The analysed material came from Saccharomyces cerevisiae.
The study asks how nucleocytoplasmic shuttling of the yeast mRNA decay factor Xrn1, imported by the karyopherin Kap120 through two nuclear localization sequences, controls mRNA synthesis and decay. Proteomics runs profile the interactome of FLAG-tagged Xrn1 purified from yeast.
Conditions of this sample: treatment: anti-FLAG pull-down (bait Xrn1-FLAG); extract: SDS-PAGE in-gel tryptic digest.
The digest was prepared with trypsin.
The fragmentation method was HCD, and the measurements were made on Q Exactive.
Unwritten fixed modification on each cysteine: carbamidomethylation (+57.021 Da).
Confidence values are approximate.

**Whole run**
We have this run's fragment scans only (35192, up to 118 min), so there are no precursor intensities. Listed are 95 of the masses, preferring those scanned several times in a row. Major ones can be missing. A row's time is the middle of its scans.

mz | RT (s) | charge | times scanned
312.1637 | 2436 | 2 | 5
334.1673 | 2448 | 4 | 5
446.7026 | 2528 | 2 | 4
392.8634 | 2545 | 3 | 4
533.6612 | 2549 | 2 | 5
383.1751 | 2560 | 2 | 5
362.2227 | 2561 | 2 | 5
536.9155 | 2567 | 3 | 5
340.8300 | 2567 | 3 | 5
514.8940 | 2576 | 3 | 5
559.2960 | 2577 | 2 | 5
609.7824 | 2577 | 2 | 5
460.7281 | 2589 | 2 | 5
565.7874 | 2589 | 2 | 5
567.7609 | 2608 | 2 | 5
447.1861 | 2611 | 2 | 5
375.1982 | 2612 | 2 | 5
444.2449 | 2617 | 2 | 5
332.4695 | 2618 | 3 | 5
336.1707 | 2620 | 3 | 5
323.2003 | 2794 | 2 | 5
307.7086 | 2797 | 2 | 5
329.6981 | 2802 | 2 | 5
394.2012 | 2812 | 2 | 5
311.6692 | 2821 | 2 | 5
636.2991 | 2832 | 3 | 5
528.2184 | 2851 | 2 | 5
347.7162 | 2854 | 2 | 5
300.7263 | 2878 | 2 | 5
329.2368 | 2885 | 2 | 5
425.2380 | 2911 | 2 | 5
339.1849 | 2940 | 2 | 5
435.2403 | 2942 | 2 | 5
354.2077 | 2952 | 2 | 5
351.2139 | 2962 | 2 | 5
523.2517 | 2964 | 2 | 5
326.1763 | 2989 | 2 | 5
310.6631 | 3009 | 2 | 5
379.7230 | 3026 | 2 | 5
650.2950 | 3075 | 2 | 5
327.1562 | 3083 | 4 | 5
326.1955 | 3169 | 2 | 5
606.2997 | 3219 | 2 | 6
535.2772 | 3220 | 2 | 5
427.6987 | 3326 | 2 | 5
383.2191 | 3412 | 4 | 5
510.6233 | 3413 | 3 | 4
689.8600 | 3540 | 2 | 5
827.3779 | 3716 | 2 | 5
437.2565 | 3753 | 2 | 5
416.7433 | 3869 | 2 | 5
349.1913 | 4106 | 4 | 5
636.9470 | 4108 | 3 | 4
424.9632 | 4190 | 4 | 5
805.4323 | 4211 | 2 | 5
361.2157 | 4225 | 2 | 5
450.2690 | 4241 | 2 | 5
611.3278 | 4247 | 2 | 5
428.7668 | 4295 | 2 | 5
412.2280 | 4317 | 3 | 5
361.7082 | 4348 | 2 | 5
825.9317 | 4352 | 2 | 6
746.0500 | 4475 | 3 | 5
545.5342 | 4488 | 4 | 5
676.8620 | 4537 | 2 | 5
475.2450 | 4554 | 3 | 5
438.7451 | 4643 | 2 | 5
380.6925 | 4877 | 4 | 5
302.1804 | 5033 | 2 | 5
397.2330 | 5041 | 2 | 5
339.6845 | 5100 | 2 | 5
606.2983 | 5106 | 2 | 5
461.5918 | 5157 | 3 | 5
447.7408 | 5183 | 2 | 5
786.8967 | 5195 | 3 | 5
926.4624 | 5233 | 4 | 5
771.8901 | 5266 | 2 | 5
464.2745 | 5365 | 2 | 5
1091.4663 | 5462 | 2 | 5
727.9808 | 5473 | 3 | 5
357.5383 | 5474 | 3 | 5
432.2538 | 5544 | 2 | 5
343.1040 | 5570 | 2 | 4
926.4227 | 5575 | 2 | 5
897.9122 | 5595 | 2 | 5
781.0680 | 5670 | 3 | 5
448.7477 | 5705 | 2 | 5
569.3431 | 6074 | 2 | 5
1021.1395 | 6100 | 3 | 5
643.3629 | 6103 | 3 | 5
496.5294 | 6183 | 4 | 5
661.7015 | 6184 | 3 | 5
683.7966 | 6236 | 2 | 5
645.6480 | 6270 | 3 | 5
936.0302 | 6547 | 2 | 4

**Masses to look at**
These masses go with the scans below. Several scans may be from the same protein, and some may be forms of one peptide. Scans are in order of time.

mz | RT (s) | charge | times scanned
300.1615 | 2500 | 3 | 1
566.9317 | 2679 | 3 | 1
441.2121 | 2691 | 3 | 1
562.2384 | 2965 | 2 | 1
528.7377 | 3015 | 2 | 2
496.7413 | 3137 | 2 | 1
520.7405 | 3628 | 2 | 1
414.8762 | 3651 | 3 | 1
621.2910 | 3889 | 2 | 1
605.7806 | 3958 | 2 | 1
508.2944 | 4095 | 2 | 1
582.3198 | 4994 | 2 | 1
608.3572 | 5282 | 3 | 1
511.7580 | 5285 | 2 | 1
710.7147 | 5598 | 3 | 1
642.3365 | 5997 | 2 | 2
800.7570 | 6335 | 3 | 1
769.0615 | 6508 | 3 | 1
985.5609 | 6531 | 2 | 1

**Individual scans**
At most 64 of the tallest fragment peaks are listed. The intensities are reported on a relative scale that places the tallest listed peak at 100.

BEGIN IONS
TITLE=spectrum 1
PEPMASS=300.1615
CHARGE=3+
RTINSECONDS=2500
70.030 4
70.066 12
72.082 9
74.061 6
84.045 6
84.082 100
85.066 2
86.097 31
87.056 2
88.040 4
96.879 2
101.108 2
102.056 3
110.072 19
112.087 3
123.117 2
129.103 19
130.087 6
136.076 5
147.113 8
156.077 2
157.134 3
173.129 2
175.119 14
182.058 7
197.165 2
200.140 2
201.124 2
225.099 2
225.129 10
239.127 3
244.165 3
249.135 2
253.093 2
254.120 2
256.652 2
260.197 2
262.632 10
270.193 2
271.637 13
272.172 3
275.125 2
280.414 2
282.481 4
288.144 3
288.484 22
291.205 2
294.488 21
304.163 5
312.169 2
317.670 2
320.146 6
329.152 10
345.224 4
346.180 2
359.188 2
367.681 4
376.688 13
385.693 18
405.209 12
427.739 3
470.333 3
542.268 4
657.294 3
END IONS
Best match: KLDHTER
Est. probability: 90%
Other contenders: none found
Protein: Eukaryotic translation initiation factor 3 subunit A (RPG1, P38249)
Labelled peaks:
74.061  imm. T
84.045  imm. E-H2O
84.082  imm. K-NH3
86.097  imm. L/I
88.040  imm. D
101.108  a_1
102.056  imm. E
110.072  imm. H
112.087  imm. R-NH3
175.119  y_1
239.127  b_4-NH3++
262.632  y_4-H2O++
271.637  y_4++
294.488  parent-NH3+++
304.163  y_2
320.146  y_5-H2O++
329.152  y_5++
376.688  y_6-H2O++
385.693  y_6++
405.209  y_3
542.268  y_4
657.294  y_5

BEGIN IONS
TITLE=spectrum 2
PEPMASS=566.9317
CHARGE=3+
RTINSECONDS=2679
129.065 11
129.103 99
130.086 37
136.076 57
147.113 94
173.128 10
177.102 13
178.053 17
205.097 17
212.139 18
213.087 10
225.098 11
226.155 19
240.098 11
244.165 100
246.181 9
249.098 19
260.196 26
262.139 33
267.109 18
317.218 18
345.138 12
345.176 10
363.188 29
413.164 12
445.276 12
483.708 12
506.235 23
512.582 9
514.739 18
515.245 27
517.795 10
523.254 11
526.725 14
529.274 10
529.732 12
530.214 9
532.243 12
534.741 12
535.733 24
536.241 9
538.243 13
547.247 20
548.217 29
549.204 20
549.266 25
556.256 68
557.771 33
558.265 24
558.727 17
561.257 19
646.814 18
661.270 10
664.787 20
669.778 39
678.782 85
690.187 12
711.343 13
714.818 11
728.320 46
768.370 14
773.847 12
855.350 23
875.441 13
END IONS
Best match: YNEHRHESSSEVPK
Est. probability: 99%
Other contenders: none found
Protein: Threonine dehydratase, mitochondrial (ILV1, P00927)
Labelled peaks:
129.103  y_1-H2O
130.086  y_1-NH3
136.076  imm. Y
147.113  y_1
226.155  y_2-H2O
244.165  y_2
483.708  b_7++
512.582  y_13+++
561.257  parent-NH3+++
646.814  y_11++
669.778  b_11-H2O++
678.782  b_11++
711.343  y_12++
728.320  b_12++
768.370  y_13++

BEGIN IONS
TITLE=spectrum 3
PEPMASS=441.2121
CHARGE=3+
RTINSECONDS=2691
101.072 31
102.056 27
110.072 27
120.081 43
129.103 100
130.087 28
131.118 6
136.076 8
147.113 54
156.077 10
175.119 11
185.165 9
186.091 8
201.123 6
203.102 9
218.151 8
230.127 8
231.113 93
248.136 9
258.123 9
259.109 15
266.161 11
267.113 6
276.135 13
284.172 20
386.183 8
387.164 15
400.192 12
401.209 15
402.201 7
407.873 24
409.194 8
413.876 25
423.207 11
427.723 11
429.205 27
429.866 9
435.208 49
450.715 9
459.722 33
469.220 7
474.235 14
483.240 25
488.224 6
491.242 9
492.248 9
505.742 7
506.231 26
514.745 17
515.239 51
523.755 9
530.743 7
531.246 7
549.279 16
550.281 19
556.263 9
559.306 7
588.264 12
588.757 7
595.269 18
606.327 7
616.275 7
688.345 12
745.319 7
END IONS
Best match: QFQTEEM[Oxidation]KHK
Est. probability: 99%
Other contenders: none found
Protein: Importin subunit beta-4 (KAP123, P40069)
Labelled peaks:
101.072  a_1
102.056  imm. E
110.072  imm. H
120.081  imm. F
129.103  y_1-H2O
130.087  y_1-NH3
147.113  y_1
248.136  a_2
258.123  b_2-H2O
259.109  b_2-NH3
266.161  y_2-H2O
276.135  b_2
284.172  y_2
386.183  b_3-H2O
387.164  b_3-NH3
400.192  y_6-H2O++
409.194  y_6++
427.723  y_7-CH4SO++
435.208  parent-H2O+++
450.715  y_7-H2O++
459.722  y_7++
514.745  y_8-H2O++
515.239  y_8-NH3++
523.755  y_8++
559.306  y_4
588.264  b_9++
616.275  b_5-H2O
688.345  y_5
745.319  b_6-H2O

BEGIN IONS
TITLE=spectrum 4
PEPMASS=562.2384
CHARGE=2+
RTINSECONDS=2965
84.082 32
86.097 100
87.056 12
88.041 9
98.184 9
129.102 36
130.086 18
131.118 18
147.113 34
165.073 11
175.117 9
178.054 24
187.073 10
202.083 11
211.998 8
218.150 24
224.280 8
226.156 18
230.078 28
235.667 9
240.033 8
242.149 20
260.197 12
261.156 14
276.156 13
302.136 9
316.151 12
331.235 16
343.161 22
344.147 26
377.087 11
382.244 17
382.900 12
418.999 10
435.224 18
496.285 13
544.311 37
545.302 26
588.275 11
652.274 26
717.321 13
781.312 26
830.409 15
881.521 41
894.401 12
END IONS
Best match: NDLEDQM[Oxidation]SR
Est. probability: 98%
Other contenders: none found
Protein: WD repeat-containing protein JIP5 (JIP5, Q06214)
Labelled peaks:
86.097  imm. L/I
87.056  a_1
88.041  imm. D
175.117  y_1
202.083  a_2
230.078  b_2
343.161  b_3
588.275  y_5-CH4SO
652.274  y_5
717.321  y_6-CH4SO
781.312  y_6
894.401  y_7

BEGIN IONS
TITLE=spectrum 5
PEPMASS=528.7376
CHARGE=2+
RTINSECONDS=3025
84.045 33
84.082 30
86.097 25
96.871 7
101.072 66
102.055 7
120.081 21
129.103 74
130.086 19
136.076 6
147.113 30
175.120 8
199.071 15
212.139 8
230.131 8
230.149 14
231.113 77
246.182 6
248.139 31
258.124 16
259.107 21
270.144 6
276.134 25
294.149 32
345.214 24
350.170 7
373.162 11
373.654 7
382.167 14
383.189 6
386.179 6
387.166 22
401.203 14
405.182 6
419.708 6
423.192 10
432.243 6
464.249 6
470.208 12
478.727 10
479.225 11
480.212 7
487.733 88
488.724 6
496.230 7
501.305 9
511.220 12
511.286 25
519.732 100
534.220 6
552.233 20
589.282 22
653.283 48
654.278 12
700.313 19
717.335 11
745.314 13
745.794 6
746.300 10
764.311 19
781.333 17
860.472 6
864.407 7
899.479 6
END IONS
Relative to scan 3, the neutral mass is about 265.15 Da lighter. The peaks in common include that scan's b_2 and y_1. Moved by the same mass: that scan's y_4 to 294.149 (y_2 here), y_5 to 423.192 (y_3 here).
Best match: QFQTEEM[Oxidation]K
Est. probability: 99%
Other contenders: none found
Protein: Importin subunit beta-4 (KAP123, P40069)
Labelled peaks:
84.045  imm. E-H2O
84.082  imm. K-NH3
101.072  a_1
102.055  imm. E
120.081  imm. F
129.103  y_1-H2O
130.086  y_1-NH3
147.113  y_1
230.149  y_2-CH4SO
248.139  a_2
258.124  b_2-H2O
259.107  b_2-NH3
276.134  b_2
294.149  y_2
382.167  y_6-H2O++
386.179  b_3-H2O
387.166  b_3-NH3
405.182  y_3-H2O
423.192  y_3
519.732  parent-H2O++
534.220  y_4-H2O
552.233  y_4
589.282  y_5-CH4SO
653.283  y_5
745.314  b_6-H2O
746.300  b_6-NH3
764.311  y_6-NH3
781.333  y_6
864.407  y_7-CH4SO

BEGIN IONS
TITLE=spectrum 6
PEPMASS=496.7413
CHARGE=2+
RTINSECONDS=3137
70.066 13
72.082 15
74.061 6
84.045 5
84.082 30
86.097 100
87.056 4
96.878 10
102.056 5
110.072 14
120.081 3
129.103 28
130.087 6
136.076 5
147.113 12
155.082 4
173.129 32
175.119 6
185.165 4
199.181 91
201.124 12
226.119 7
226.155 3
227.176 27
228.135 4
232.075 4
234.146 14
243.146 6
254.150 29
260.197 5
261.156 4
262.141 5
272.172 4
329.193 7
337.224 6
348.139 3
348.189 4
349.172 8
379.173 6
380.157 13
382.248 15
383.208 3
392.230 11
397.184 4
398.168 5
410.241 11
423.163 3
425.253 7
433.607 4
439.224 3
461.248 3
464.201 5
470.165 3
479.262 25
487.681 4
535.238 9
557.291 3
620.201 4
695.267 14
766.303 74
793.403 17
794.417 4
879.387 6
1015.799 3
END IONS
Best match: LIACADSDK
Est. probability: 99%
Other contenders: none found
Protein: tRNA (guanine-N(7)-)-methyltransferase non-catalytic subunit TRM82 (TRM82, Q03774)
Labelled peaks:
84.082  imm. K-NH3
86.097  imm. L/I
129.103  y_1-H2O
130.087  y_1-NH3
147.113  y_1
199.181  a_2
227.176  b_2
232.075  int(AC)
262.141  y_2
348.139  y_6++
349.172  y_3
464.201  y_4
535.238  y_5
695.267  y_6
766.303  y_7
879.387  y_8

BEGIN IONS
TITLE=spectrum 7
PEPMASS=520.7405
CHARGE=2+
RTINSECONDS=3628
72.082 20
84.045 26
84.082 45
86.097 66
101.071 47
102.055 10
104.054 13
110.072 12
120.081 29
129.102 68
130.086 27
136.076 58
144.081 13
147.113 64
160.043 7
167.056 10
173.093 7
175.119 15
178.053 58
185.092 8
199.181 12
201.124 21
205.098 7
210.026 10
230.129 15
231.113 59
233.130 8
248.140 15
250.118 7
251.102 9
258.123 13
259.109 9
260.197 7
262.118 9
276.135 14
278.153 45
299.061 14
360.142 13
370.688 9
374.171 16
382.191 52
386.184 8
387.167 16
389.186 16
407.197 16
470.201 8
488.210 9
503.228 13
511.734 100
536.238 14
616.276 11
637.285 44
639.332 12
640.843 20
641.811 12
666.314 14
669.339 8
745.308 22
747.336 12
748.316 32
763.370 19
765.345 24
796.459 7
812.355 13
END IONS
Against scan 5, this peptide measures about 15.99 Da lighter. Recurring here: that scan's b_2 and y_1. Moved by the same mass: that scan's y_2 to 278.153, y_3 to 407.197, y_4 to 536.238, y_5 to 637.285, y_6 to 765.345.
Best match: QFQTEEMK
Est. probability: 99%
Other contenders: none found
Protein: Importin subunit beta-4 (KAP123, P40069)
Labelled peaks:
84.045  imm. E-H2O
84.082  imm. K-NH3
101.071  a_1
102.055  imm. E
104.054  imm. M
120.081  imm. F
129.102  y_1-H2O
130.086  y_1-NH3
147.113  y_1
248.140  a_2
258.123  b_2-H2O
259.109  b_2-NH3
276.135  b_2
278.153  y_2
360.142  int(TEE)
374.171  y_6-H2O++
386.184  b_3-H2O
387.167  b_3-NH3
389.186  y_3-H2O
407.197  y_3
488.210  b_4-NH3
511.734  parent-H2O++
536.238  y_4
616.276  b_5-H2O
637.285  y_5
745.308  b_6-H2O
747.336  y_6-H2O
748.316  y_6-NH3
765.345  y_6

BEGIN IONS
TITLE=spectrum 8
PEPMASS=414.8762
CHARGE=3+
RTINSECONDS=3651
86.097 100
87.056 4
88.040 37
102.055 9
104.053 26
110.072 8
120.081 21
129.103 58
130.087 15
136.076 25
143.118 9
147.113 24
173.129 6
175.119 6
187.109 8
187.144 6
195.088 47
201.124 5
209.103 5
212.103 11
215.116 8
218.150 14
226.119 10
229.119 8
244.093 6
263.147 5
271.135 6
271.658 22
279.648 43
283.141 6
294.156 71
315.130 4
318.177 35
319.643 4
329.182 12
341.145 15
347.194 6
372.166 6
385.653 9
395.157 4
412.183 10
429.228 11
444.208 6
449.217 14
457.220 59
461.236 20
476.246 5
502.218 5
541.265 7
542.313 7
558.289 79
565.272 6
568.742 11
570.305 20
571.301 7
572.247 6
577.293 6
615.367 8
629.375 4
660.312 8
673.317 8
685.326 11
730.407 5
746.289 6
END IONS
Best match: GHVYIDPNEAK
Est. probability: 99%
Other contenders: none found
Protein: Eukaryotic translation initiation factor 3 subunit A (RPG1, P38249)
Labelled peaks:
86.097  imm. L/I
87.056  imm. N
88.040  imm. D
102.055  imm. E
110.072  imm. H
129.103  y_1-H2O
130.087  y_1-NH3
136.076  imm. Y
147.113  y_1
195.088  b_2
201.124  y_2-NH3
212.103  int(PN)
218.150  y_2
229.119  int(ID)
244.093  int(NE)
271.135  y_5-NH3++
279.648  y_5++
294.156  b_3
315.130  int(NEA)
329.182  y_3-H2O
341.145  int(PNE)
347.194  y_3
412.183  int(PNEA)
429.228  a_4
444.208  y_4-NH3
457.220  b_4
461.236  y_4
541.265  y_5-NH3
542.313  a_5
558.289  y_5
570.305  b_5
673.317  y_6
685.326  b_6

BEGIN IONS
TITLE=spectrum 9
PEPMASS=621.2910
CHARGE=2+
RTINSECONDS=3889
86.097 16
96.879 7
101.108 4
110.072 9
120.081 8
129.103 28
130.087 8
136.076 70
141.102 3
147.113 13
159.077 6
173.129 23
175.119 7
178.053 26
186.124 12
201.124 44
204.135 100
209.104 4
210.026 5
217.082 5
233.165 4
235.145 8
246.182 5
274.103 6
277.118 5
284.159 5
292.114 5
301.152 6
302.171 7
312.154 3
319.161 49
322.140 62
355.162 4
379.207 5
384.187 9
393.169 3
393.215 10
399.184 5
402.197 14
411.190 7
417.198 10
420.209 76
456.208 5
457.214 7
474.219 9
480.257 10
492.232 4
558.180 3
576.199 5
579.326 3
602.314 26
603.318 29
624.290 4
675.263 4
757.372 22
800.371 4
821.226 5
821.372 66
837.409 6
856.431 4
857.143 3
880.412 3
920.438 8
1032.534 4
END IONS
Best match: TGYVPTM[Oxidation]DDVK
Est. probability: 99%
Other contenders: none found
Protein: ISWI chromatin-remodeling complex ATPase ISW1 (ISW1, P38144)
Labelled peaks:
101.108  imm. K
129.103  y_1-H2O
130.087  y_1-NH3
136.076  imm. Y
147.113  y_1
159.077  b_2
246.182  y_2
322.140  b_3
411.190  y_7++
576.199  int(PTM[Oxidation]DD)
675.263  int(PTM[Oxidation]DDV)
757.372  y_7-CH4SO
821.372  y_7
920.438  y_8

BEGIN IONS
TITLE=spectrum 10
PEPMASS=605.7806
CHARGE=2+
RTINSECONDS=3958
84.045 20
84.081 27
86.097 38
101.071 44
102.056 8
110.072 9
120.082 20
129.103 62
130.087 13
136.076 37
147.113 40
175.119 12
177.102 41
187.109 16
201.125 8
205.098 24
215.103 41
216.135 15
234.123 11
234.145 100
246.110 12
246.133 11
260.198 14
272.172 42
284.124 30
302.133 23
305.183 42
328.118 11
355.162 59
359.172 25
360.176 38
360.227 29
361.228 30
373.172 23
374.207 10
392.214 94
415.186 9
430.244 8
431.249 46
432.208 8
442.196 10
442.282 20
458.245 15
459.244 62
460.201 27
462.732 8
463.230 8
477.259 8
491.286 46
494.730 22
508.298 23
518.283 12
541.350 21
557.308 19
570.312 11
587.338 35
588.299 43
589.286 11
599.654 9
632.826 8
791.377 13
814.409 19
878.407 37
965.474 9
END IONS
Best match: GFQSSM[Oxidation]N[Deamidated]GIPR
Est. probability: 90%
Other contenders: none found
Protein: mRNA export factor MEX67 (MEX67, Q99257)
Labelled peaks:
84.045  imm. Q-NH3
86.097  imm. L/I
101.071  imm. Q
120.082  imm. F
175.119  y_1
177.102  a_2
205.098  b_2
272.172  y_2
442.282  y_4
494.730  y_9-H2O++
557.308  y_5
791.377  y_7
814.409  y_8-CH4SO
878.407  y_8

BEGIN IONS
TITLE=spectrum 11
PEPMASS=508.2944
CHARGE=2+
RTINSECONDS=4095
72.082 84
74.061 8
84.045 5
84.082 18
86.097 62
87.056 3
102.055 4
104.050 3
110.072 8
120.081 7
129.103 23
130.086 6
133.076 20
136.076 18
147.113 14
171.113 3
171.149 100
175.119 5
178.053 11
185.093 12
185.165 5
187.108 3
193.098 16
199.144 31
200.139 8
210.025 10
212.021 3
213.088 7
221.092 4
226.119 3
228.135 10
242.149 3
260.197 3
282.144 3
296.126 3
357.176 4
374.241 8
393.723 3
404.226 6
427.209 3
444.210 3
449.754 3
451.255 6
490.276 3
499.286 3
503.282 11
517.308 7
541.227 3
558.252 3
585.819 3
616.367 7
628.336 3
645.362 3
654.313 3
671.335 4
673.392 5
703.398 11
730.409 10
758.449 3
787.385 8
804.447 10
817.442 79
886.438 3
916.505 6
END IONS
Best match: VVSGGLENIK
Est. probability: 99%
Other contenders: none found
Protein: WD repeat-containing protein JIP5 (JIP5, Q06214)
Labelled peaks:
72.082  imm. V
84.045  imm. E-H2O
84.082  imm. K-NH3
86.097  imm. L/I
87.056  imm. N
102.055  imm. E
129.103  y_1-H2O
130.086  y_1-NH3
147.113  y_1
171.113  int(GL)
171.149  a_2
187.108  int(VS)
199.144  b_2
200.139  int(NI-CO)
228.135  int(NI)
260.197  y_2
357.176  int(LEN)
374.241  y_3
449.754  y_9-H2O++
499.286  parent-H2O++
503.282  y_4
616.367  y_5
673.392  y_6
730.409  y_7
817.442  y_8
916.505  y_9

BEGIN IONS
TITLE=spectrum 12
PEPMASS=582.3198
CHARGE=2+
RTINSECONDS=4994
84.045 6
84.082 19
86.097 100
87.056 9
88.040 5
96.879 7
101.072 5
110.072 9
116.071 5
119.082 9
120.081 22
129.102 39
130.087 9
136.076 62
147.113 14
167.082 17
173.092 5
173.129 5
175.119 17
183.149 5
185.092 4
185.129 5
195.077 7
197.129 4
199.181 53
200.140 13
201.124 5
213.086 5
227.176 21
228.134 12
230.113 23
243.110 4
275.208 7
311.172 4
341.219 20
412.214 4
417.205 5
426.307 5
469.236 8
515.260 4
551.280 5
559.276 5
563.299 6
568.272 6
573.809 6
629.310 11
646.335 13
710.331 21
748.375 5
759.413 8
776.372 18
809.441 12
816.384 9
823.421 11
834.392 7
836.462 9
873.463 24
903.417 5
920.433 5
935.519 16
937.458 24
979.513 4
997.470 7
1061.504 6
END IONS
Best match: LLNIM[Oxidation]M[Oxidation]QLR
Est. probability: 99%
Other contenders: none found
Protein: ISWI chromatin-remodeling complex ATPase ISW1 (ISW1, P38144)
Labelled peaks:
84.045  imm. Q-NH3
86.097  imm. L/I
87.056  imm. N
101.072  imm. Q
175.119  y_1
199.181  a_2
227.176  b_2
341.219  b_3
412.214  y_6++
469.236  y_7++
563.299  y_4
573.809  parent-NH3++
646.335  y_5-CH4SO
710.331  y_5
748.375  b_6
823.421  y_6
873.463  y_7-CH4SO
920.433  y_7-NH3
937.458  y_7

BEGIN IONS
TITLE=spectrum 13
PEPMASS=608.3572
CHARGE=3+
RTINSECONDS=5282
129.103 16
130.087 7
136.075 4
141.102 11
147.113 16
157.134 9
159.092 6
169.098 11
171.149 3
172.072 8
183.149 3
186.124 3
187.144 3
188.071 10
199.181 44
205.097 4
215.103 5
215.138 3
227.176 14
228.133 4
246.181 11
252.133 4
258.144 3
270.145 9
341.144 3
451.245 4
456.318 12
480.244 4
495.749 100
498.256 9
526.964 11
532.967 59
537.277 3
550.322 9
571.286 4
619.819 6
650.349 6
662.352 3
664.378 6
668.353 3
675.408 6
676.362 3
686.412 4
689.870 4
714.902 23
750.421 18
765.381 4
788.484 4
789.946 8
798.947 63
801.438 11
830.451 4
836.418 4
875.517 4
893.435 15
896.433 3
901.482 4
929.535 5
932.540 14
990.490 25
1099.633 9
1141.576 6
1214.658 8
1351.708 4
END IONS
Best match: IIPATIN[Deamidated]GLKDTEPIVK
Est. probability: 99%
Other contenders: none found
Protein: Importin subunit beta-4 (KAP123, P40069)
Labelled peaks:
129.103  y_1-H2O
130.087  y_1-NH3
147.113  y_1
199.181  a_2
227.176  b_2
246.181  y_2
252.133  int(PAT-H2O)
270.145  int(PAT)
456.318  y_4
498.256  int(PATIN[Deamidated])
532.967  y_15+++
550.322  y_10++
664.378  y_12++
686.412  y_6
714.902  y_13++
750.421  y_14++
789.946  y_15-H2O++
798.947  y_15++
801.438  y_7
929.535  y_8
1099.633  y_10
1214.658  y_11

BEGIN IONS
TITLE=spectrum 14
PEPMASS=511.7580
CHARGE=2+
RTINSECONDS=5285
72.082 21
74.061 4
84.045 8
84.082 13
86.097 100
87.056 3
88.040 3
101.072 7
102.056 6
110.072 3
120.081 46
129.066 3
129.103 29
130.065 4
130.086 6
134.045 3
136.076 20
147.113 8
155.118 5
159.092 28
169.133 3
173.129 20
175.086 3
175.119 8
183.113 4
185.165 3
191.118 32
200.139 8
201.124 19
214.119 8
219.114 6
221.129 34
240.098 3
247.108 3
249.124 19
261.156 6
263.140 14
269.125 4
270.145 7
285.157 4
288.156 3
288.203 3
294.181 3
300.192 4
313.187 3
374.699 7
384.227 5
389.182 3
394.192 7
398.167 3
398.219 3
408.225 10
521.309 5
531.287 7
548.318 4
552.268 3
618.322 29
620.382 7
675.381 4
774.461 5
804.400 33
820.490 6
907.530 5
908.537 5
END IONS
Best match: AFWSNIER
Est. probability: 95%
Other contenders: none found
Protein: ISWI chromatin-remodeling complex ATPase ISW1 (ISW1, P38144)
Labelled peaks:
84.045  imm. E-H2O
86.097  imm. L/I
87.056  imm. N
102.056  imm. E
120.081  imm. F
159.092  imm. W
175.119  y_1
191.118  a_2
219.114  b_2
394.192  y_6-NH3++
531.287  y_4
618.322  y_5
804.400  y_6

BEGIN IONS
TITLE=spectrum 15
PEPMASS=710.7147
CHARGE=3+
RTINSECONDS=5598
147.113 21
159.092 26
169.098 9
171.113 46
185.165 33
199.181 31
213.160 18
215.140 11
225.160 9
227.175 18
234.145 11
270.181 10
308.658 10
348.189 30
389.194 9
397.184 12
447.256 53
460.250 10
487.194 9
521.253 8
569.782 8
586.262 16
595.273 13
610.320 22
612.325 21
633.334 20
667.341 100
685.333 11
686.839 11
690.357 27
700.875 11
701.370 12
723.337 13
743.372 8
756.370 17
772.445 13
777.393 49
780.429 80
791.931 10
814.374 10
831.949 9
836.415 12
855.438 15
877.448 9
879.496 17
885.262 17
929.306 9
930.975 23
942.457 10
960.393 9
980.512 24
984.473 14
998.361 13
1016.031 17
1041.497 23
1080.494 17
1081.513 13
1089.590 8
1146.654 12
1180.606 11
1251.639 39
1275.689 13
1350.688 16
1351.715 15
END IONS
Best match: VAVYDAHVEGPLVIGYVNSK
Est. probability: 99%
Other contenders: none found
Protein: mRNA export factor MEX67 (MEX67, Q99257)
Labelled peaks:
147.113  y_1
171.113  b_2
185.165  int(LV-CO)
213.160  int(LV)
234.145  y_2
270.181  b_3
348.189  y_3
447.256  y_4
487.194  int(YDAH)
521.253  b_10++
569.782  b_11++
610.320  y_5
667.341  y_6
756.370  b_7
780.429  y_7
791.931  y_15++
855.438  b_8
879.496  y_8
930.975  y_17++
980.512  y_18++
984.473  b_9
1016.031  y_19++
1041.497  b_10
1146.654  y_11
1251.639  b_12
1275.689  y_12

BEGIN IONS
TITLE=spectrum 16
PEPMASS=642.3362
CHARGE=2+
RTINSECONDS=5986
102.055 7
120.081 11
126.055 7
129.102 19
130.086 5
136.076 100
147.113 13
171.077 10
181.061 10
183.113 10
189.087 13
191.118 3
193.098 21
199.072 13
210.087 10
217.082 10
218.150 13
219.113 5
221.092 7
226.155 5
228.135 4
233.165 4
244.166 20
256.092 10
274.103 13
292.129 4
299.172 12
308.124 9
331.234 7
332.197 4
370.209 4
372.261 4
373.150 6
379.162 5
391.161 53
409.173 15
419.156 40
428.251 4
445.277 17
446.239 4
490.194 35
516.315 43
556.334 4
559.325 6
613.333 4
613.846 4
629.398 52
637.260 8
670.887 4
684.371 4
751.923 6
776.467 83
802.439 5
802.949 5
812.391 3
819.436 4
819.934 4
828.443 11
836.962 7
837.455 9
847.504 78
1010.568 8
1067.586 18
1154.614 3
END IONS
Best match: ESGYAFIANLAK
Est. probability: 99%
Other contenders: none found
Protein: Importin subunit beta-4 (KAP123, P40069)
Labelled peaks:
102.055  a_1
120.081  imm. F
129.102  y_1-H2O
130.086  y_1-NH3
136.076  imm. Y
147.113  y_1
189.087  a_2
191.118  int(AF-CO)
193.098  int(GY-CO)
199.072  b_2-H2O
217.082  b_2
218.150  y_2
219.113  int(AF)
221.092  int(GY)
228.135  int(NL)
256.092  b_3-H2O
274.103  b_3
292.129  int(GYA)
299.172  int(IAN)
308.124  int(SGY)
331.234  y_3
332.197  int(AFI)
370.209  int(ANLA)
379.162  int(SGYA)
419.156  b_4-H2O
428.251  y_4-NH3
445.277  y_4
446.239  int(FIAN)
490.194  b_5-H2O
516.315  y_5
629.398  y_6
637.260  b_6-H2O
776.467  y_7
847.504  y_8
1010.568  y_9
1067.586  y_10
1154.614  y_11

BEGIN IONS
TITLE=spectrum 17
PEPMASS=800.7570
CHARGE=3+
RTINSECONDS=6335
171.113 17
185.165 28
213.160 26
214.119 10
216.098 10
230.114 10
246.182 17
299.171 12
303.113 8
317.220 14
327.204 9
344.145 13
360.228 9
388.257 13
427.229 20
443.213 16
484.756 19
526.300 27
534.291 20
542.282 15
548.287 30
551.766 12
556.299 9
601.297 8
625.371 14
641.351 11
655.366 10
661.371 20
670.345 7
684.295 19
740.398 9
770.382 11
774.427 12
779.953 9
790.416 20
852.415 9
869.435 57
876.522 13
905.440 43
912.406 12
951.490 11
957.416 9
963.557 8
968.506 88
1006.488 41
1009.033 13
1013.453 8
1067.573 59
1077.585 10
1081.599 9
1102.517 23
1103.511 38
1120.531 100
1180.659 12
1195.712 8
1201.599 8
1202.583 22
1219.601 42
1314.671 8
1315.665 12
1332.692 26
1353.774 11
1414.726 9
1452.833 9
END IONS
Best match: VAQQVVDEVVLVNTDEICAAVK picked at isotope +1
Est. probability: 99%
Other contenders: none found
Protein: Threonine dehydratase, mitochondrial (ILV1, P00927)
Labelled peaks:
171.113  b_2
185.165  int(VL-CO)
213.160  int(VL)
214.119  int(VN)
216.098  int(NT)
246.182  y_2
299.171  b_3
303.113  int(CAA)
317.220  y_3
327.204  int(QVV)
344.145  int(VDE)
388.257  y_4
427.229  b_4
443.213  int(VVDE)
526.300  b_5
548.287  y_5
551.766  y_10-H2O++
601.297  y_11-H2O++
625.371  b_6
661.371  y_6
740.398  b_7
790.416  y_7
852.415  b_8-NH3
869.435  b_8
905.440  y_8
968.506  b_9
1006.488  y_9
1067.573  b_10
1102.517  y_10-H2O
1103.511  y_10-NH3
1120.531  y_10
1180.659  b_11
1201.599  y_11-H2O
1202.583  y_11-NH3
1219.601  y_11
1314.671  y_12-H2O
1315.665  y_12-NH3
1332.692  y_12
1414.726  y_13-NH3

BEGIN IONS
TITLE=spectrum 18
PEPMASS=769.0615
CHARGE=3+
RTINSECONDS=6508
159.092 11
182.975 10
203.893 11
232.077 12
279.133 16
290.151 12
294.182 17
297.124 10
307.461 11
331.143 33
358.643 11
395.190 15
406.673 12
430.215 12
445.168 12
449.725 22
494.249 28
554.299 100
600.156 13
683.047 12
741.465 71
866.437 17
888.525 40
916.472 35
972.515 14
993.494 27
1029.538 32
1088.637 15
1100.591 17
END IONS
Best match: CAVVSAIGSAAFAAGSAFIPYFK
Est. probability: 90%
Other contenders: none found
Protein: Importin subunit beta-4 (KAP123, P40069)
Labelled peaks:
232.077  b_2
290.151  int(AAF)
294.182  y_2
331.143  b_3
430.215  b_4
554.299  y_4
916.472  b_10
972.515  y_8
1029.538  y_9
1100.591  y_10

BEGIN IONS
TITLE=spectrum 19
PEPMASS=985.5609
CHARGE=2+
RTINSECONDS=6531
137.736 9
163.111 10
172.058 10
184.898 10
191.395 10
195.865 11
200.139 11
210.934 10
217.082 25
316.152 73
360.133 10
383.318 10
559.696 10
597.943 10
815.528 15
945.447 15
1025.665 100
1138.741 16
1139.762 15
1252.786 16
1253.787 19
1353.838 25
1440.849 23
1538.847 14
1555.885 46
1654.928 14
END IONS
Best match: TDVVDSTNLPILELLSLK
Est. probability: 99%
Other contenders: none found
Protein: WD repeat-containing protein JIP5 (JIP5, Q06214)
Labelled peaks:
217.082  b_2
316.152  b_3
815.528  y_7
945.447  b_9
1025.665  y_9
1138.741  y_10
1252.786  y_11
1253.787  y_11 isotope
1353.838  y_12
1440.849  y_13
1538.847  y_14-NH3
1555.885  y_14

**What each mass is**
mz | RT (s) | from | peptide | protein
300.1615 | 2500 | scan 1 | KLDHTER | RPG1
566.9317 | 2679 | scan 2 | YNEHRHESSSEVPK | ILV1
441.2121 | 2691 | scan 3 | QFQTEEM[Oxidation]KHK | KAP123
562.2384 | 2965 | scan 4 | NDLEDQM[Oxidation]SR | JIP5
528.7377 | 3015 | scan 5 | QFQTEEM[Oxidation]K | KAP123
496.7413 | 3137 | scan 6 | LIACADSDK | TRM82
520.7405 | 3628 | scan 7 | QFQTEEMK | KAP123
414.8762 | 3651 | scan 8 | GHVYIDPNEAK | RPG1
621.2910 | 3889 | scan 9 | TGYVPTM[Oxidation]DDVK | ISW1
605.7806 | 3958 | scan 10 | GFQSSM[Oxidation]N[Deamidated]GIPR | MEX67
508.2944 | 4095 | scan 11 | VVSGGLENIK | JIP5
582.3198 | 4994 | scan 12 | LLNIM[Oxidation]M[Oxidation]QLR | ISW1
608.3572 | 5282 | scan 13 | IIPATIN[Deamidated]GLKDTEPIVK | KAP123
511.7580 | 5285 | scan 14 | AFWSNIER | ISW1
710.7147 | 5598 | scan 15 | VAVYDAHVEGPLVIGYVNSK | MEX67
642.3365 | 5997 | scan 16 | ESGYAFIANLAK | KAP123
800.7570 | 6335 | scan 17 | VAQQVVDEVVLVNTDEICAAVK picked at isotope +1 | ILV1
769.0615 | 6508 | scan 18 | CAVVSAIGSAAFAAGSAFIPYFK | KAP123
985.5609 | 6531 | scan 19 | TDVVDSTNLPILELLSLK | JIP5

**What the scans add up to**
- Scans 1 and 8: 2 peptides of Eukaryotic translation initiation factor 3 subunit A (RPG1, P38249). These scans cover residues 680-690 and 722-728 of its 964 residues.
- Scans 2 and 17: 2 peptides of Threonine dehydratase, mitochondrial (ILV1, P00927). These scans cover residues 304-325 and 425-438 of its 576 residues.
- Scans 3, 5, 7, 13, 16 and 18: 5 peptides of Importin subunit beta-4 (KAP123, P40069). These scans cover residues 398-414, 500-522, 592-603 and 1077-1086 of its 1113 residues.
- Scans 4, 11 and 19: 3 peptides of WD repeat-containing protein JIP5 (JIP5, Q06214). These scans cover residues 8-25, 312-320 and 384-393 of its 492 residues.
- Scans 9, 12 and 14: 3 peptides of ISWI chromatin-remodeling complex ATPase ISW1 (ISW1, P38144). These scans cover residues 465-473, 829-839 and 929-936 of its 1129 residues.
- Scans 10 and 15: 2 peptides of mRNA export factor MEX67 (MEX67, Q99257). These scans cover residues 48-67 and 583-593 of its 599 residues.